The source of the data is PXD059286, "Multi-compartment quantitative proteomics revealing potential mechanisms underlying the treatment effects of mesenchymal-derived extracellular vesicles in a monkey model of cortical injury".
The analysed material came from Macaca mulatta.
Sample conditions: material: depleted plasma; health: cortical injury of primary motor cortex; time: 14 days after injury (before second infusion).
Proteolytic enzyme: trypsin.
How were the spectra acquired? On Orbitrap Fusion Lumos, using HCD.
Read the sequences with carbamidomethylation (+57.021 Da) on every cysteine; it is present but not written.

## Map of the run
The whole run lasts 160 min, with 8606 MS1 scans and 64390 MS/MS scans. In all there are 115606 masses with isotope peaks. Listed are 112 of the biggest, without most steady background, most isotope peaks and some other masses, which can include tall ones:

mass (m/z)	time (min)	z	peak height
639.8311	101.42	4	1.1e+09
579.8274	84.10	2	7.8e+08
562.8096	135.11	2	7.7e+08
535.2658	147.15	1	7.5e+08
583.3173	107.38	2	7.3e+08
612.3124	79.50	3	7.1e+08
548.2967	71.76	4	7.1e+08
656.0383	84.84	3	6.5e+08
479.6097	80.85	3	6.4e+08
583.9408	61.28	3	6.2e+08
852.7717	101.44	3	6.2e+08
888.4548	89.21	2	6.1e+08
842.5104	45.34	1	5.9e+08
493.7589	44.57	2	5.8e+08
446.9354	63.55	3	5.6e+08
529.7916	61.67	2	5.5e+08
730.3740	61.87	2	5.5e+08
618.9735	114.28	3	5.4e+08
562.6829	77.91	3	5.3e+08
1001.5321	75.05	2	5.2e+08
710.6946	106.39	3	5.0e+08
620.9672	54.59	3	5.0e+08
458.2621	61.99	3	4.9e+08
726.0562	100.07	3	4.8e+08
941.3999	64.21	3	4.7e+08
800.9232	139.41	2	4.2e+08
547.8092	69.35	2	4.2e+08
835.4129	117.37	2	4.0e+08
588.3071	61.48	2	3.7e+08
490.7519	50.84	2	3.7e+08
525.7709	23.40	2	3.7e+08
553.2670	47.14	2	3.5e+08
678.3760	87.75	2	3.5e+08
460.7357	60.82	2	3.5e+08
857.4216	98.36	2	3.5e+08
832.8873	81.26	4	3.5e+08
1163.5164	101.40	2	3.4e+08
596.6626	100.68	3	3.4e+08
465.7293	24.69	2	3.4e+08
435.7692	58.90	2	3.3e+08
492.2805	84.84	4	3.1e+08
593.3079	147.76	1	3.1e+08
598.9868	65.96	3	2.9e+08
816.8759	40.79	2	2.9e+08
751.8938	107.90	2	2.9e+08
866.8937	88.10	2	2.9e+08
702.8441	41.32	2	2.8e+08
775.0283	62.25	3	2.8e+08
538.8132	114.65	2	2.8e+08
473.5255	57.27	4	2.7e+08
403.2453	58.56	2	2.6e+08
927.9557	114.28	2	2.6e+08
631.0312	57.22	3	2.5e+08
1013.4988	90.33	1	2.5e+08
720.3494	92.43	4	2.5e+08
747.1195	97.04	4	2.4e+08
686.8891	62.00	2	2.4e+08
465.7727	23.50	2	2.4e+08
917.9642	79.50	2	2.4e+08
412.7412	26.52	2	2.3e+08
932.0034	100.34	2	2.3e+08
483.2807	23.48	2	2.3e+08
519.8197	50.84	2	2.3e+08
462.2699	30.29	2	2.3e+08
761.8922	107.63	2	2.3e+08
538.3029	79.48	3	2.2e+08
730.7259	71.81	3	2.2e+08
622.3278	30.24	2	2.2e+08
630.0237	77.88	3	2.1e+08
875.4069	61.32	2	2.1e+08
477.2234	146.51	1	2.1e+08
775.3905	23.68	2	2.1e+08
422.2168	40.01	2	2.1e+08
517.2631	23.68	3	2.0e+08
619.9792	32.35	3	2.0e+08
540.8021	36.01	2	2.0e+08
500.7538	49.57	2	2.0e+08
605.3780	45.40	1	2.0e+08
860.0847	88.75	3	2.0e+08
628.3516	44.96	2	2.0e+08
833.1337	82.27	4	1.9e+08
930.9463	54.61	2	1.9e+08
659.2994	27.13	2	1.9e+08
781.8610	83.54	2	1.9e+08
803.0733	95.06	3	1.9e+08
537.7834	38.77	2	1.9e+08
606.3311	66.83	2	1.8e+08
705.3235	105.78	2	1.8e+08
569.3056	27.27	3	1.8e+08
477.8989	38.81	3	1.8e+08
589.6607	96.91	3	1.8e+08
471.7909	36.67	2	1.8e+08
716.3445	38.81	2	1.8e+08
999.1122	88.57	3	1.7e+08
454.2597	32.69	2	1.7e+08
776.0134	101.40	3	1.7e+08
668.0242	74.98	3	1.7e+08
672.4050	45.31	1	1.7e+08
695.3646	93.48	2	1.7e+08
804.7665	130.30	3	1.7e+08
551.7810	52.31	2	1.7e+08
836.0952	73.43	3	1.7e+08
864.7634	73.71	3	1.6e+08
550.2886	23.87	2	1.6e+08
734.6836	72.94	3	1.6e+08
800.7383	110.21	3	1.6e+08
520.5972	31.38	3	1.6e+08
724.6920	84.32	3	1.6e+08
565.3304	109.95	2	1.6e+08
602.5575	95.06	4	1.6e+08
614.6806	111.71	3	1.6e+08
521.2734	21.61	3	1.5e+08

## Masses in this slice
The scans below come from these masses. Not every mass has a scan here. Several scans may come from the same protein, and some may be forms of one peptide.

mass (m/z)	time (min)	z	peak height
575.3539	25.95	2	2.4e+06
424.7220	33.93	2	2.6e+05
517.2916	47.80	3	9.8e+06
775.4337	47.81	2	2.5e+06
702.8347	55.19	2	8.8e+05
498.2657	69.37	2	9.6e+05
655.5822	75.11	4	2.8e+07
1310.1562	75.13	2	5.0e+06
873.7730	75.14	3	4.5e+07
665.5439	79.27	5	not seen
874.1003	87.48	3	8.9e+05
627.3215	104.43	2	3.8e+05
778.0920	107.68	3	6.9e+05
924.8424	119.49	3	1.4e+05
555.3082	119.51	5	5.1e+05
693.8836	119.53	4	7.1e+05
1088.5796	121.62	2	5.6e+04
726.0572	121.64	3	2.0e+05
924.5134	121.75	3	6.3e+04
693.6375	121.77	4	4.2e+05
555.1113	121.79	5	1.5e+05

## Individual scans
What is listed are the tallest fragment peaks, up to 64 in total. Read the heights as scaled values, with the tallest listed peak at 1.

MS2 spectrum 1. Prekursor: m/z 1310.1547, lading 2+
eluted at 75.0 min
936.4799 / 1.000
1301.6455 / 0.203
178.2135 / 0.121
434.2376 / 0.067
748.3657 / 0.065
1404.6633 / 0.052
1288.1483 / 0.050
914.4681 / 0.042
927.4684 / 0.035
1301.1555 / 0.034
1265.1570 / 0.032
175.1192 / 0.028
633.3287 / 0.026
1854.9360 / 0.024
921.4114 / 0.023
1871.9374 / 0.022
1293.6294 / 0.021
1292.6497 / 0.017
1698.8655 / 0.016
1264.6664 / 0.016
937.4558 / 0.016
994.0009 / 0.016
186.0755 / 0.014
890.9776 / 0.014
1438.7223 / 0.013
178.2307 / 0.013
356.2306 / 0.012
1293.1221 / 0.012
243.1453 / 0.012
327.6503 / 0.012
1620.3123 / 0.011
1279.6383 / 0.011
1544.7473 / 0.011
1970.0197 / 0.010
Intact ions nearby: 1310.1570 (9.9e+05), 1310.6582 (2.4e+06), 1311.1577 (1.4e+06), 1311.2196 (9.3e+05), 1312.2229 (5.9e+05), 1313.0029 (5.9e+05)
Interpreted peaks:
175.1192  y1 +R
434.2376  y4 +GTT
921.4114  y8
1404.6633  y12
1871.9374  y16
936.4799  y16++
994.0009  y17++ +D
243.1453  b2 +NK
356.2306  b3 +L
748.3657  b6 +NYD
1854.9360  y16-NH3
927.4684  y16-H2O++
1301.1555  precursor-H2O++
1301.6455  precursor-NH3++
Possible sequences:
* NKLNYDPTIRPICLPCTEGTTR | good
From: Complement C2 (C2, F6YJW2)

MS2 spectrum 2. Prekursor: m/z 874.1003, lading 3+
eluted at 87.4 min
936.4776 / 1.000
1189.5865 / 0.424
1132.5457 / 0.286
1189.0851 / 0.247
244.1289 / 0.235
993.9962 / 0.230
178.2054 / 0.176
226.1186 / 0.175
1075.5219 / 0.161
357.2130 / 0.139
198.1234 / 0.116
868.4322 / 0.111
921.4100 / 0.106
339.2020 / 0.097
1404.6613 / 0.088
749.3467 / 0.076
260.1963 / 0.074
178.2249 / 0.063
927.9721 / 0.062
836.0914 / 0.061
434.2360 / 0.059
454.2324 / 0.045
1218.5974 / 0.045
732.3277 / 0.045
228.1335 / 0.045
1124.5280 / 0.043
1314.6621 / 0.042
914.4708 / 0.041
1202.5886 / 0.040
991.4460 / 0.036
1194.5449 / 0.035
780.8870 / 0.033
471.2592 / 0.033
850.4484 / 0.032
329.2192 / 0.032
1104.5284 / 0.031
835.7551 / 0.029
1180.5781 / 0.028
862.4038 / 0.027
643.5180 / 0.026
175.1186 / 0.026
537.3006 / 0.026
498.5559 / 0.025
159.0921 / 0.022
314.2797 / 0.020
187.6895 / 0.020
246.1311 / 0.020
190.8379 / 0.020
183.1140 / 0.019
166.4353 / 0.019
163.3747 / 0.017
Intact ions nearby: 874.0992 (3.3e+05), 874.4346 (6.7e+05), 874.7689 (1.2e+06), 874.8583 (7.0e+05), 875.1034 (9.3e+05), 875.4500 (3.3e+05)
Compared with scan 1, this peptide measures about 0.98 Da heavier. Shared peaks include that scan's y1, y4, y8, y12, y16++ and y17++. Moved by the same mass: scan 1's b2 to 244.1289, b3 to 357.2130, b6 to 749.3467.
Interpreted peaks:
175.1186  y1 +R
434.2360  y4 +GTT
921.4100  y8
1404.6613  y12
780.8870  y13++ +R
936.4776  y16++ +PTI
993.9962  y17++ +D
1075.5219  y18++ +Y
1132.5457  y19++ +N
1189.0851  y20++ +L
835.7551  y21+++ +K
244.1289  b2 +N(+0.98)K
357.2130  b3 +L
471.2592  b4 +N
749.3467  b6 +YD
850.4484  b14++
927.9721  y16-NH3++
1180.5781  y20-NH3++
226.1186  b2-H2O
339.2020  b3-H2O
454.2324  b4-NH3
329.2192  a3
868.4322  precursor-NH3+++
228.1335  int LN
836.0914  y21+++ M+1
1189.5865  y20++ M+1
Possible sequences:
* N(+0.98)KLNYDPTIRPICLPCTEGTTR | firm
From: Complement C2 (C2, F6YJW2)

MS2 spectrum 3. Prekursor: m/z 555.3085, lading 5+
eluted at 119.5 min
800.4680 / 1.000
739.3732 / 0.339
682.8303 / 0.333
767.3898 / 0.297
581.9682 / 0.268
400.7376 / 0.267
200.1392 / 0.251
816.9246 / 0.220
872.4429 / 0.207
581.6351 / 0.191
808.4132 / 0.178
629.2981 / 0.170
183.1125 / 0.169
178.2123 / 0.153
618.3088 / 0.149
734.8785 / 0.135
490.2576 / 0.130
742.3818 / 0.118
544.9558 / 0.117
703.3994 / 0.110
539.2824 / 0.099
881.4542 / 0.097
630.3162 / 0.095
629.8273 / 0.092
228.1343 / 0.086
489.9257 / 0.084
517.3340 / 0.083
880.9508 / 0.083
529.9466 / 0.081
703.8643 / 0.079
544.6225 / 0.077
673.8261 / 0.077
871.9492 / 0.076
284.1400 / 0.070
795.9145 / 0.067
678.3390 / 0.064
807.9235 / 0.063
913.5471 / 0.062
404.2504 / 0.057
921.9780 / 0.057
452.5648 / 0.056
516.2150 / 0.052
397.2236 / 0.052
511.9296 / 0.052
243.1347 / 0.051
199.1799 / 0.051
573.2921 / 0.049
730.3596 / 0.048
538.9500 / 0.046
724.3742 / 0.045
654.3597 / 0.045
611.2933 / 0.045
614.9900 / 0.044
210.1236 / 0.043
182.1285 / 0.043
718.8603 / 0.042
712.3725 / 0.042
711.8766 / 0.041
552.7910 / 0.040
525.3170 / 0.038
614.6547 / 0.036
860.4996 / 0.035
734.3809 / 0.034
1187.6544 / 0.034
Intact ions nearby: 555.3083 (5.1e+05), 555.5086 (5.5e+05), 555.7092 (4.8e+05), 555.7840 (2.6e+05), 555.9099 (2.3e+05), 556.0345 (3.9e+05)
Interpreted peaks:
404.2504  y3 +KEK
517.3340  y4 +L
800.4680  y6 +PW
400.7376  y6++
913.5471  y7 +L
228.1343  b2 +QV
629.8273  b11++
816.9246  b14++ +NLF
544.9558  b14+++
880.9508  b15++ +Q
210.1236  b2-H2O
678.3390  b12-NH3++
734.3809  b13-H2O++
734.8785  b13-NH3++
807.9235  b14-H2O++
808.4132  b14-NH3++
871.9492  b15-H2O++
872.4429  b15-NH3++
921.9780  b16-NH3++
200.1392  a2
284.1400  int PW
397.2236  int LPW
525.3170  int PWLK
654.3597  int PWLKE
881.4542  b15++ M+1
Possible sequences:
* QVPAHARDFHVNLFQVLPWLKEK | good
From: Complement C2 (C2, F6YJW2)
Apparently also in the isolation window: MGPTELLIEMEDWKGDKVK (4+), giving b5 516.2150, b6 629.2981, b7 742.3818, y7 860.4996

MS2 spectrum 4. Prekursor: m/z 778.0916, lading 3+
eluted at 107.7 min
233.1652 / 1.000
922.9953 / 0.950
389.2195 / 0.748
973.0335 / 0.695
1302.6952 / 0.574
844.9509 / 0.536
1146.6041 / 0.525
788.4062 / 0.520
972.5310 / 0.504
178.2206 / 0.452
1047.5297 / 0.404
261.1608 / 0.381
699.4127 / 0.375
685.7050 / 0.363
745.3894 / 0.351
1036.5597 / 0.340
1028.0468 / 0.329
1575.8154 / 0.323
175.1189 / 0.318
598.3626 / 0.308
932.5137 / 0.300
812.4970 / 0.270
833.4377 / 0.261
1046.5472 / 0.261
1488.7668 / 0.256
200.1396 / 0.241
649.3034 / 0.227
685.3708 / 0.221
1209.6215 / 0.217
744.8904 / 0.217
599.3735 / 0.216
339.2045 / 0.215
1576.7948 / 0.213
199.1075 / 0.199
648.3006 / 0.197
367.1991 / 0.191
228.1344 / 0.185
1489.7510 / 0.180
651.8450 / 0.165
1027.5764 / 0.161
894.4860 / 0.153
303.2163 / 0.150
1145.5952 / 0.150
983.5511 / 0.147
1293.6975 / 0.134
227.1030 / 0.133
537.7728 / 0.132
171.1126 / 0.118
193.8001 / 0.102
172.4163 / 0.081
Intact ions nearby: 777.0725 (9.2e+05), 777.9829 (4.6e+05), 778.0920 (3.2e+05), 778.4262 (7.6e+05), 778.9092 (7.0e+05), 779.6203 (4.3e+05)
Interpreted peaks:
175.1189  y1 +R
303.2163  y2 +K
833.4377  y6
932.5137  y7 +V
1047.5297  y8 +D
1146.6041  y9 +V
1302.6952  y11 +GV
651.8450  y11++
1488.7668  y12 +W
744.8904  y12++
1575.8154  y13 +S
788.4062  y13++
844.9509  y14++ +I
922.9953  y16++ +GV
972.5310  y17++ +V
1036.5597  y18++ +Q
261.1608  b2 +FI
389.2195  b3 +Q
894.4860  b16++
1028.0468  y18-NH3++
233.1652  a2
200.1396  int QV-CO
228.1344  int QV
745.3894  y12++ M+1
973.0335  y17++ M+1
Possible sequences:
* FIQVGVISWGVVDVCKNQKR | firm
From: Complement C2 (C2, F6YJW2)

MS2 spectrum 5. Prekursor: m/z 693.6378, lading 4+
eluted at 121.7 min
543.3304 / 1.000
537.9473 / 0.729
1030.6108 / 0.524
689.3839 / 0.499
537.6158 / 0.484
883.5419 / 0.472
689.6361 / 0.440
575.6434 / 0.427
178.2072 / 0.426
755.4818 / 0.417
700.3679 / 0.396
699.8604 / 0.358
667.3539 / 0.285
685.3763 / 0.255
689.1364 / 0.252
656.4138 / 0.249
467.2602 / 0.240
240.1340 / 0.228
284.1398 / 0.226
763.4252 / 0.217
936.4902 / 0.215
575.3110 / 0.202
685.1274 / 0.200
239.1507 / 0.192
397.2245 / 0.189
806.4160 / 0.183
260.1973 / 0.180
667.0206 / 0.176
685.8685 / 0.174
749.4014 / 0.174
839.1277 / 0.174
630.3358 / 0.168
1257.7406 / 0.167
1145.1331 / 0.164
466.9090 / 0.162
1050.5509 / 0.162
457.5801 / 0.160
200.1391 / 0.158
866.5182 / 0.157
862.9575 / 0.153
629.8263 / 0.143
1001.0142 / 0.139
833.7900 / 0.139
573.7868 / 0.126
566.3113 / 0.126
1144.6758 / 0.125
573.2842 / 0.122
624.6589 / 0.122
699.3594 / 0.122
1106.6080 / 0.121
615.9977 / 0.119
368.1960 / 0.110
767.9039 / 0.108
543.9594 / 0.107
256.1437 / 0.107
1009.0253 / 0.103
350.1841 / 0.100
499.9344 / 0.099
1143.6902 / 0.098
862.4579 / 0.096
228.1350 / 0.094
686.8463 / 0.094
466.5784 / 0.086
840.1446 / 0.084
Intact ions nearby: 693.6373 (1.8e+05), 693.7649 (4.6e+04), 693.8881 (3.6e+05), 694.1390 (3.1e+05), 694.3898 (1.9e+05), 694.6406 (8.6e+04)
Interpreted peaks:
260.1973  y2 +LK
543.3304  y4 +PW
656.4138  y5 +L
755.4818  y6 +V
883.5419  y7 +Q
1030.6108  y8 +F
1143.6902  y9 +L
1257.7406  y10 +N
763.4252  y19+++
839.1277  y21+++ +QV
566.3113  b10++
630.3358  b16+++
1009.0253  b17++ +Q
866.5182  y7-NH3
239.1507  b2-H2O
240.1340  b2-NH3
368.1960  b3-NH3
467.2602  b4-NH3
699.3594  b12-H2O++
699.8604  b12-NH3++
806.4160  b14-NH3++
862.4579  b15-H2O++
862.9575  b15-NH3++
936.4902  b16-NH3++
689.1364  precursor-H2O++++
689.3839  precursor-NH3++++
200.1391  int QV-CO
228.1350  int QV
256.1437  int PW-CO
284.1398  int PW
397.2245  int LPW
689.6361  precursor-NH3++++ M+1
700.3679  b12-NH3++ M+1
Possible sequences:
* QKQVPAHARDFHVNLFQVLPWLK | firm
From: Complement C2 (C2, F6YJW2)

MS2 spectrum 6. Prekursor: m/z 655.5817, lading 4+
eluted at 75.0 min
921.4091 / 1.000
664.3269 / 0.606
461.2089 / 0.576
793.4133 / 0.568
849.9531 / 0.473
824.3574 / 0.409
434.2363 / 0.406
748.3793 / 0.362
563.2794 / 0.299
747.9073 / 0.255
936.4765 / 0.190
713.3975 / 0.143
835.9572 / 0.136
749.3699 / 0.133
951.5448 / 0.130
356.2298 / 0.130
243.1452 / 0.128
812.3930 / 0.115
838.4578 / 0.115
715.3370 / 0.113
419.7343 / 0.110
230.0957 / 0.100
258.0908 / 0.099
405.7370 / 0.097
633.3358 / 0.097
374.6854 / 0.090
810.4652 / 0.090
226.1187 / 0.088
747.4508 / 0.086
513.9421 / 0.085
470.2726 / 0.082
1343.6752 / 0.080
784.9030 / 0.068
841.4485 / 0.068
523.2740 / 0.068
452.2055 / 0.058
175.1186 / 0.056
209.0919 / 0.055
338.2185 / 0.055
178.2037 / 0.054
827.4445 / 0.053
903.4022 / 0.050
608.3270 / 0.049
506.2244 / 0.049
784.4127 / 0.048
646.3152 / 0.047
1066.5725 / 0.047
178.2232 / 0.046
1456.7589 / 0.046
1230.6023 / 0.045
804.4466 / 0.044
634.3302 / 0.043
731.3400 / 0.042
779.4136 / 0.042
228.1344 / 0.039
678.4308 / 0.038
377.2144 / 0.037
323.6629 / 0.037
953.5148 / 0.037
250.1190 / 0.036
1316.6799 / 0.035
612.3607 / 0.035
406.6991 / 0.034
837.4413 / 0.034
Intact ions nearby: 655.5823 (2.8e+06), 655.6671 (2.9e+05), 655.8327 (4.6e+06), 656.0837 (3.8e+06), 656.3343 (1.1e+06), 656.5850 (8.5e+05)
The same neutral mass as scan 1, at another charge and at about the same time. Recurring here: scan 1's b2, b3, y1, y4, y8 and y16++.
Interpreted peaks:
175.1186  y1 +R
377.2144  y3 +TT
434.2363  y4 +G
563.2794  y5 +E
664.3269  y6 +T
824.3574  y7 +C
921.4091  y8 +P
461.2089  y8++
936.4765  y16++
243.1452  b2 +NK
356.2298  b3 +L
470.2726  b4 +N
633.3358  b5 +Y
374.6854  b6++ +D
608.3270  b10++
713.3975  b12++ +PI
793.4133  b13++ +C
849.9531  b14++ +L
646.3152  y6-H2O
323.6629  y6-H2O++
903.4022  y8-H2O
452.2055  y8-H2O++
226.1187  b2-NH3
338.2185  b3-H2O
731.3400  b6-NH3
784.4127  b13-H2O++
784.9030  b13-NH3++
841.4485  b14-NH3++
228.1344  int LN
230.0957  int PC-CO
258.0908  int PC
506.2244  int LNYD
678.4308  int PTIRPI
Possible sequences:
* NKLNYDPTIRPICLPCTEGTTR | firm
From: Complement C2 (C2, F6YJW2)

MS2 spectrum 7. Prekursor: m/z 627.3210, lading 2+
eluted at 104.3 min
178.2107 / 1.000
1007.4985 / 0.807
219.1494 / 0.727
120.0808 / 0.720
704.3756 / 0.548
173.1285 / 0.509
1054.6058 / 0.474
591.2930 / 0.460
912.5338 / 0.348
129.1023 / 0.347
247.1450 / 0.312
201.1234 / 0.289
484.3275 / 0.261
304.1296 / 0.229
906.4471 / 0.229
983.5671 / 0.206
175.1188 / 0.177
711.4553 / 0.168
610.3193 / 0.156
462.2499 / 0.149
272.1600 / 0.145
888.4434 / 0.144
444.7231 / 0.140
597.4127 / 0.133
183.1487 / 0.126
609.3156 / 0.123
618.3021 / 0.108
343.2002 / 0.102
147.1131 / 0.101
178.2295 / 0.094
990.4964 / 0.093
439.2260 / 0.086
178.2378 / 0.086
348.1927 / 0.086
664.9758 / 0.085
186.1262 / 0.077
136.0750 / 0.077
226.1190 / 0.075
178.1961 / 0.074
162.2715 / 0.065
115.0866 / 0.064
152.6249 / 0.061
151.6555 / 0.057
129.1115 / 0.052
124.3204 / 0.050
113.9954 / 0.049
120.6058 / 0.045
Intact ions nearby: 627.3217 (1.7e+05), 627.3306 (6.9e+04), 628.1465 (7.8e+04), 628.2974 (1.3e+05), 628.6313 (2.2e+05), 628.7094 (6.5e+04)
Interpreted peaks: none made
Possible sequences: unassigned

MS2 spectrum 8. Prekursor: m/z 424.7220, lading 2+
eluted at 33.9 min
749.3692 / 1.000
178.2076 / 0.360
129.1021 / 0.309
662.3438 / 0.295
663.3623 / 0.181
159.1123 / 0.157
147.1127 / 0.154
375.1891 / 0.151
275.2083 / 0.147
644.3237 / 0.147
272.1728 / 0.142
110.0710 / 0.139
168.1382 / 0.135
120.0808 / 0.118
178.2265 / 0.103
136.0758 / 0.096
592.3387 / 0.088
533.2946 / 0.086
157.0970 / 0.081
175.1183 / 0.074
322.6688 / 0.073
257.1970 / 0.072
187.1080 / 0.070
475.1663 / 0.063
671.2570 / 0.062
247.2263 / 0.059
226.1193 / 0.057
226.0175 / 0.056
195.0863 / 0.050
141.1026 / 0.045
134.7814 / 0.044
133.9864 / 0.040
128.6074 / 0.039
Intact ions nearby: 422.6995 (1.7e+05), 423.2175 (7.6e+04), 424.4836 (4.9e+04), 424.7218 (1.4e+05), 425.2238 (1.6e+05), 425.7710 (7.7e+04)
Interpreted peaks:
147.1127  y1 +K
275.2083  y2 +K
533.2946  y4 +EE
749.3692  y6 +SE
375.1891  y6++
187.1080  b2 +VS
129.1021  y1-H2O
257.1970  y2-H2O
644.3237  y5-H2O
322.6688  y5-H2O++
159.1123  a2
475.1663  int SEEE
Possible sequences:
* VSEEEKK | firm
From: Complement C2 (C2, F6YJW2)

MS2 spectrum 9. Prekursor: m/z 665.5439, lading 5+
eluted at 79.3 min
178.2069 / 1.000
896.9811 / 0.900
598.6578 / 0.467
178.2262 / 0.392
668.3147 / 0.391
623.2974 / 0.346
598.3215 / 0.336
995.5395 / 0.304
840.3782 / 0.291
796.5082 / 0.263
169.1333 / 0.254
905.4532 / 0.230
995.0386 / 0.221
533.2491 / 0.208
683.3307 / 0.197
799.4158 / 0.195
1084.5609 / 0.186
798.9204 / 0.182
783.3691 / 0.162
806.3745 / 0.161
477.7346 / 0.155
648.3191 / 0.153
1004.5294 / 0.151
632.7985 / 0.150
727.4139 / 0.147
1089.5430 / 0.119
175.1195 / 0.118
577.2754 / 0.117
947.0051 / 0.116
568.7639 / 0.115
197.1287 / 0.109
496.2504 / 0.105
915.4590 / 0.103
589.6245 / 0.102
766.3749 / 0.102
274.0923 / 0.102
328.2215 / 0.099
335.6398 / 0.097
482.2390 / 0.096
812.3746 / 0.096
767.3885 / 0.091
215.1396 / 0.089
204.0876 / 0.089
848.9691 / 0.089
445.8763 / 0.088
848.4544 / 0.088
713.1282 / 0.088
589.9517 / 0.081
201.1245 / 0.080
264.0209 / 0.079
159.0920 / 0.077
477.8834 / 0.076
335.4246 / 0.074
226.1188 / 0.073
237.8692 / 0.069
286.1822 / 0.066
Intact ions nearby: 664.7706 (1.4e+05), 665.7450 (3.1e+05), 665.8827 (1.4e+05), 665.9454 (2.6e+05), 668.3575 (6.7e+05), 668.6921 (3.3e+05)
Interpreted peaks:
175.1195  y1 +R
286.1822  y5++
796.5082  y7 +PK
798.9204  y13++
848.4544  y14++ +V
896.9811  y15++ +P
598.3215  y15+++
995.0386  y17++ +PV
335.6398  b5++
840.3782  b7 +LG
533.2491  b9++ +PQ
568.7639  b10++ +A
632.7985  b11++ +Q
668.3147  b12++ +A
445.8763  b12+++
766.3749  b14++ +PV
496.2504  int PQAQA
598.6578  y15+++ M+1
799.4158  y13++ M+1
995.5395  y17++ M+1
Possible sequences:
* RHDTCLGPQAQAPVPVDFCQHLPKPVTVR | good
From: ADAM metallopeptidase with thrombospondin type 1 motif 13 (ADAMTS13, F6R6A8)

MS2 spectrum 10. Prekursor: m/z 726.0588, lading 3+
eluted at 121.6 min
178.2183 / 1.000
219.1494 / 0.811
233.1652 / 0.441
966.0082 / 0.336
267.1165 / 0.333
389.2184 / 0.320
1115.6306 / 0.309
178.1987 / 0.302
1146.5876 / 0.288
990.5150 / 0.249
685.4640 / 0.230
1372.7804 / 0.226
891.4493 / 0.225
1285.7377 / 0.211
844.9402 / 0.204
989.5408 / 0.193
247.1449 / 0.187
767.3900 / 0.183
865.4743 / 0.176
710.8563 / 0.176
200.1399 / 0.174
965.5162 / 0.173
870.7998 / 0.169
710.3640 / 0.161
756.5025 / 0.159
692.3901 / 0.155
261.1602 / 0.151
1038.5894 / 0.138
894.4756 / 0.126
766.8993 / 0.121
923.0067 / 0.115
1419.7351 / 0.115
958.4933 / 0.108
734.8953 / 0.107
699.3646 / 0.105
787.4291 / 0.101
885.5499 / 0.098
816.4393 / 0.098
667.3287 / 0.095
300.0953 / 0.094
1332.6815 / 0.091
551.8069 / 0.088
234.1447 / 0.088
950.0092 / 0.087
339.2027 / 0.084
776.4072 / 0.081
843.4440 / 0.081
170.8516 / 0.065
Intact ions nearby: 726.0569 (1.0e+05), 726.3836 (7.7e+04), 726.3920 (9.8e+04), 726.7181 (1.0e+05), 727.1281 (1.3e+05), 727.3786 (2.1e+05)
Compared with scan 4, the neutral mass is about 156.10 Da lighter. Shared peaks include scan 4's b2, b3 and b16++. Moved by the same mass: scan 4's y7 to 776.4072 (y6 here), y8 to 891.4493 (y7 here), y9 to 990.5150 (y8 here), y11 to 1146.5876 (y10 here), y12 to 1332.6815 (y11 here).
Interpreted peaks:
776.4072  y6
891.4493  y7 +D
990.5150  y8 +V
1146.5876  y10 +GV
1332.6815  y11 +W
710.3640  y12++ +S
766.8993  y13++ +I
816.4393  y14++ +V
844.9402  y15++ +G
958.4933  y17++ +QV
261.1602  b2 +FI
389.2184  b3 +Q
1285.7377  b12
894.4756  b16++
950.0092  y17-NH3++
233.1652  a2
Possible sequences:
* FIQVGVISWGVVDVCKNQK | firm
From: Complement C2 (C2, F6YJW2)

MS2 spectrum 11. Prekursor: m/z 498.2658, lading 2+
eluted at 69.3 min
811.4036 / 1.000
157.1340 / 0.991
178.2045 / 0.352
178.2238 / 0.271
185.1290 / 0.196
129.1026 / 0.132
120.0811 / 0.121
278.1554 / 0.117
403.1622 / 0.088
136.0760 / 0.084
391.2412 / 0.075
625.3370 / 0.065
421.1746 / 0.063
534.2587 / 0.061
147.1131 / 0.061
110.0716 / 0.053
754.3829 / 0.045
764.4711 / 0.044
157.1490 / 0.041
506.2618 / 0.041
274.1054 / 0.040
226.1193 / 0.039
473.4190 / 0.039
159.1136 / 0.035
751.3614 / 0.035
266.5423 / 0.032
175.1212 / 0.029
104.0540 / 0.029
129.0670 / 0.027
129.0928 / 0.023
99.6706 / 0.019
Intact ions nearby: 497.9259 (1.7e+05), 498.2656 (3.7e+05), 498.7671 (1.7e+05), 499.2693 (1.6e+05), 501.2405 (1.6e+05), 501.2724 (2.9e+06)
Interpreted peaks:
147.1131  y1 +K
278.1554  y2 +M
391.2412  y3 +I
625.3370  y5 +SF
754.3829  y6 +E
811.4036  y7 +G
185.1290  b2 +AI
129.1026  y1-H2O
157.1340  a2
274.1054  int GES
421.1746  int GESF
104.0540  immonium M
120.0811  immonium F
Possible sequences:
* AIGESFIMK | firm
From: a variant or close relative of ADAM metallopeptidase with thrombospondin type 1 motif 13 (ADAMTS13, F6R6A8)

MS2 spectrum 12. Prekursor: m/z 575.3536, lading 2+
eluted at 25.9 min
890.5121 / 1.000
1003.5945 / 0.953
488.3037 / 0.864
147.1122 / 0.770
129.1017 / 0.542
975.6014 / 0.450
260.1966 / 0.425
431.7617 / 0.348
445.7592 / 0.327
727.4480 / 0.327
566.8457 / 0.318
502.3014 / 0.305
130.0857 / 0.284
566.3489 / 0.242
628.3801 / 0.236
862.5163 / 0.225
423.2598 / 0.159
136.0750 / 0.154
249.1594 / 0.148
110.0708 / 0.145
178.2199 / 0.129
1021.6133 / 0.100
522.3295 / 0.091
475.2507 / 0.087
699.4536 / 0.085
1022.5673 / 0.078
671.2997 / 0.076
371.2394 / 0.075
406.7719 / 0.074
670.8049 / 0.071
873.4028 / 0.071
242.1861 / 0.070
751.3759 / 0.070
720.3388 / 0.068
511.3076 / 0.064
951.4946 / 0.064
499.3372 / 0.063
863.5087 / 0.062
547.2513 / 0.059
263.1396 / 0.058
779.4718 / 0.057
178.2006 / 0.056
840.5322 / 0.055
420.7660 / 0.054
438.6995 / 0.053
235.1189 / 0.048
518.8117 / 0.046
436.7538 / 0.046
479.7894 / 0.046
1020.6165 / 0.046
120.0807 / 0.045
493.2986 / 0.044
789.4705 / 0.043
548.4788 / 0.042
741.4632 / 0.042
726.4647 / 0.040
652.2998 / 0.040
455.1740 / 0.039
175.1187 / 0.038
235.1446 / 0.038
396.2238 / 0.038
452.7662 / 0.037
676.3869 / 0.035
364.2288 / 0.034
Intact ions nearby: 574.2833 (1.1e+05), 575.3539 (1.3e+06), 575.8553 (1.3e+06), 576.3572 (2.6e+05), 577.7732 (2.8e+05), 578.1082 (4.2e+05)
Interpreted peaks:
147.1122  y1 +K
260.1966  y2 +I
423.2598  y3 +Y
522.3295  y4 +V
779.4718  y6 +KE
518.8117  y8++ +TR
371.2394  b3 +LTR
499.3372  b4 +K
628.3801  b5 +E
727.4480  b6 +V
364.2288  b6++
890.5121  b7 +Y
445.7592  b7++
1003.5945  b8 +I
502.3014  b8++
129.1017  y1-H2O
130.0857  y1-NH3
242.1861  y2-H2O
436.7538  b7-H2O++
493.2986  b8-H2O++
699.4536  a6
862.5163  a7
975.6014  a8
566.3489  precursor-H2O++
566.8457  precursor-NH3++
235.1446  int VY-CO
263.1396  int VY
136.0750  immonium Y
Possible sequences:
* LTRKEVYIK | firm
From: Complement C2 (C2, F6YJW2)

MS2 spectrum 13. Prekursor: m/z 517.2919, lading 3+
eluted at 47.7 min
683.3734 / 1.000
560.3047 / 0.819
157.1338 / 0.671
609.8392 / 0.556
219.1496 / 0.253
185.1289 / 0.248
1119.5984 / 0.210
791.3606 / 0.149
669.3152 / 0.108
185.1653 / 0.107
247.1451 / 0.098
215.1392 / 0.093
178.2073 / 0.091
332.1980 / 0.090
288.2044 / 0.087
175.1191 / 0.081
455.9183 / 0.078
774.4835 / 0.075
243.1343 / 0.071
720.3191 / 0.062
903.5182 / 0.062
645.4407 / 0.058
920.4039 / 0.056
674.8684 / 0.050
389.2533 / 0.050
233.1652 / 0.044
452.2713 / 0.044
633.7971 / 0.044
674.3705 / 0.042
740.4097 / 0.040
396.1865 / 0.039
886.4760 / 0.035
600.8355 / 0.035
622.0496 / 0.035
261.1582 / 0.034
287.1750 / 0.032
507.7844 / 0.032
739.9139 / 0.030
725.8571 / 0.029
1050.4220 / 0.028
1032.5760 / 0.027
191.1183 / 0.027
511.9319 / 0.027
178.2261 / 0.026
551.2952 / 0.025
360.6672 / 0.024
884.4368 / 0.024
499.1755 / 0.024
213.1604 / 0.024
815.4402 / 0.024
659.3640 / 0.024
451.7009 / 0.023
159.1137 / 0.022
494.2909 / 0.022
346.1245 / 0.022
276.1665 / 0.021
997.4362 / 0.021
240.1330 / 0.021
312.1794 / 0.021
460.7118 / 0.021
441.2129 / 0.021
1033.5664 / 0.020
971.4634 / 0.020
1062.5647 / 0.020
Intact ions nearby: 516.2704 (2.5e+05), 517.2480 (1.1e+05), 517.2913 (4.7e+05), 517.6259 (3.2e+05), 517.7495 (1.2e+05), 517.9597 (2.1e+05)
Interpreted peaks:
175.1191  y1 +R
276.1665  y2 +T
389.2533  y3 +L
645.4407  y5 +KK
774.4835  y6 +E
903.5182  y7 +E
452.2713  y7++
1032.5760  y8 +E
1119.5984  y9 +S
560.3047  y9++
609.8392  y10++ +V
683.3734  y11++ +F
455.9183  y11+++
739.9139  y12++ +L
185.1289  b2 +AL
332.1980  b3 +F
507.7844  y8-H2O++
551.2952  y9-H2O++
600.8355  y10-H2O++
674.3705  y11-H2O++
674.8684  y11-NH3++
157.1338  a2
215.1392  int LT
219.1496  int FV-CO
233.1652  int LF-CO
247.1451  int FV
261.1582  int LF
346.1245  int SEE
740.4097  y12++ M+1
Possible sequences:
* ALFVSEEEKKLTR | firm
From: Complement C2 (C2, F6YJW2)

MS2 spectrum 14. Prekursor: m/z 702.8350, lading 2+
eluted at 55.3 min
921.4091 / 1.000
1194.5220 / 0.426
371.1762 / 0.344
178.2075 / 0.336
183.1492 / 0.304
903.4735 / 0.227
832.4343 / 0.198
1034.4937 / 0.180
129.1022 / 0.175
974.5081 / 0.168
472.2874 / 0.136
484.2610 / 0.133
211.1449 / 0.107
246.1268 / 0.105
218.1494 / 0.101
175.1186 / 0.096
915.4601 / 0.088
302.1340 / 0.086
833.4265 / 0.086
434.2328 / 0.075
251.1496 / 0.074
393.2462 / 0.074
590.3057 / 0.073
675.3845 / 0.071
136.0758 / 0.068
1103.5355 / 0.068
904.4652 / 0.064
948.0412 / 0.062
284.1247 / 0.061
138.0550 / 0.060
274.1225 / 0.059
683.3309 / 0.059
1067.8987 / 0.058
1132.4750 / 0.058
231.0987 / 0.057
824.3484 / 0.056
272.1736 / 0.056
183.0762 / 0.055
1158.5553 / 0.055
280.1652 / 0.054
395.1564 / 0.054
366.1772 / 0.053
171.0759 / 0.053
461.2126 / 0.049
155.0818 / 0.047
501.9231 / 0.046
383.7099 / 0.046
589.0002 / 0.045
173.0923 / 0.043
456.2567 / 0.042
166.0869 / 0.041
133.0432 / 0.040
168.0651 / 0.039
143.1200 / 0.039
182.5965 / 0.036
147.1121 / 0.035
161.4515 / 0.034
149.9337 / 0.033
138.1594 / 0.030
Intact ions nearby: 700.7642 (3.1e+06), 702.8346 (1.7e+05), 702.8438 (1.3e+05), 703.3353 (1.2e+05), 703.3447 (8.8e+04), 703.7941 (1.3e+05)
Against scan 1, the neutral mass is about 1214.64 Da lighter. The peaks in common include scan 1's y1, y4 and y8.
Interpreted peaks:
175.1186  y1 +R
434.2328  y4 +GTT
824.3484  y7 +CTE
921.4091  y8 +P
461.2126  y8++
1034.4937  y9 +L
1194.5220  y10 +C
211.1449  b2 +PI
371.1762  b3 +C
484.2610  b4 +L
183.1492  a2
231.0987  int TE
246.1268  int IC-CO
274.1225  int IC
133.0432  immonium C(cam)
Possible sequences:
* PICLPCTEGTTR | firm
From: Complement C2 (C2, F6YJW2)

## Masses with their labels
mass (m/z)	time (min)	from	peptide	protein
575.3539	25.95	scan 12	LTRKEVYIK	Complement C2 (F6YJW2)
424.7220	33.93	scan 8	VSEEEKK	Complement C2 (F6YJW2)
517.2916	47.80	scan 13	ALFVSEEEKKLTR	Complement C2 (F6YJW2)
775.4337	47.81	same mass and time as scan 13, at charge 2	ALFVSEEEKKLTR	Complement C2 (F6YJW2)
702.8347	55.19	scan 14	PICLPCTEGTTR	Complement C2 (F6YJW2)
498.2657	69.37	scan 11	AIGESFIMK	a variant or close relative of ADAMTS13
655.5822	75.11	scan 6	NKLNYDPTIRPICLPCTEGTTR	Complement C2 (F6YJW2)
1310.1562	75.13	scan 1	NKLNYDPTIRPICLPCTEGTTR	Complement C2 (F6YJW2)
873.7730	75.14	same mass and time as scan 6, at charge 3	NKLNYDPTIRPICLPCTEGTTR	Complement C2 (F6YJW2)
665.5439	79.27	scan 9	RHDTCLGPQAQAPVPVDFCQHLPKPVTVR	ADAMTS13
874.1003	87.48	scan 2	N(+0.98)KLNYDPTIRPICLPCTEGTTR	Complement C2 (F6YJW2)
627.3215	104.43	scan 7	unassigned	-
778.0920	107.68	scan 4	FIQVGVISWGVVDVCKNQKR	Complement C2 (F6YJW2)
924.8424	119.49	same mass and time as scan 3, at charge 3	QVPAHARDFHVNLFQVLPWLKEK	Complement C2 (F6YJW2)
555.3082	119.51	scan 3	QVPAHARDFHVNLFQVLPWLKEK	Complement C2 (F6YJW2)
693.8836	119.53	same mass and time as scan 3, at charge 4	QVPAHARDFHVNLFQVLPWLKEK	Complement C2 (F6YJW2)
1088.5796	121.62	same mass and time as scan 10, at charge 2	FIQVGVISWGVVDVCKNQK	Complement C2 (F6YJW2)
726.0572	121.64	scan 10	FIQVGVISWGVVDVCKNQK	Complement C2 (F6YJW2)
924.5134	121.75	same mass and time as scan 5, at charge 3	QKQVPAHARDFHVNLFQVLPWLK	Complement C2 (F6YJW2)
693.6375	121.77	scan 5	QKQVPAHARDFHVNLFQVLPWLK	Complement C2 (F6YJW2)
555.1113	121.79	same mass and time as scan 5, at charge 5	QKQVPAHARDFHVNLFQVLPWLK	Complement C2 (F6YJW2)

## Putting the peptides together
- Scans 1, 2, 3, 4, 5, 6, 8, 10, 12, 13 and 14: 9 peptides of Complement C2 (C2, F6YJW2). These scans cover residues 1085-1106, 1131-1149 and 1212-1256 of its 1265 residues.
- Scans 9 and 11: 2 peptides of ADAM metallopeptidase with thrombospondin type 1 motif 13 (ADAMTS13, F6R6A8) or of its close relatives.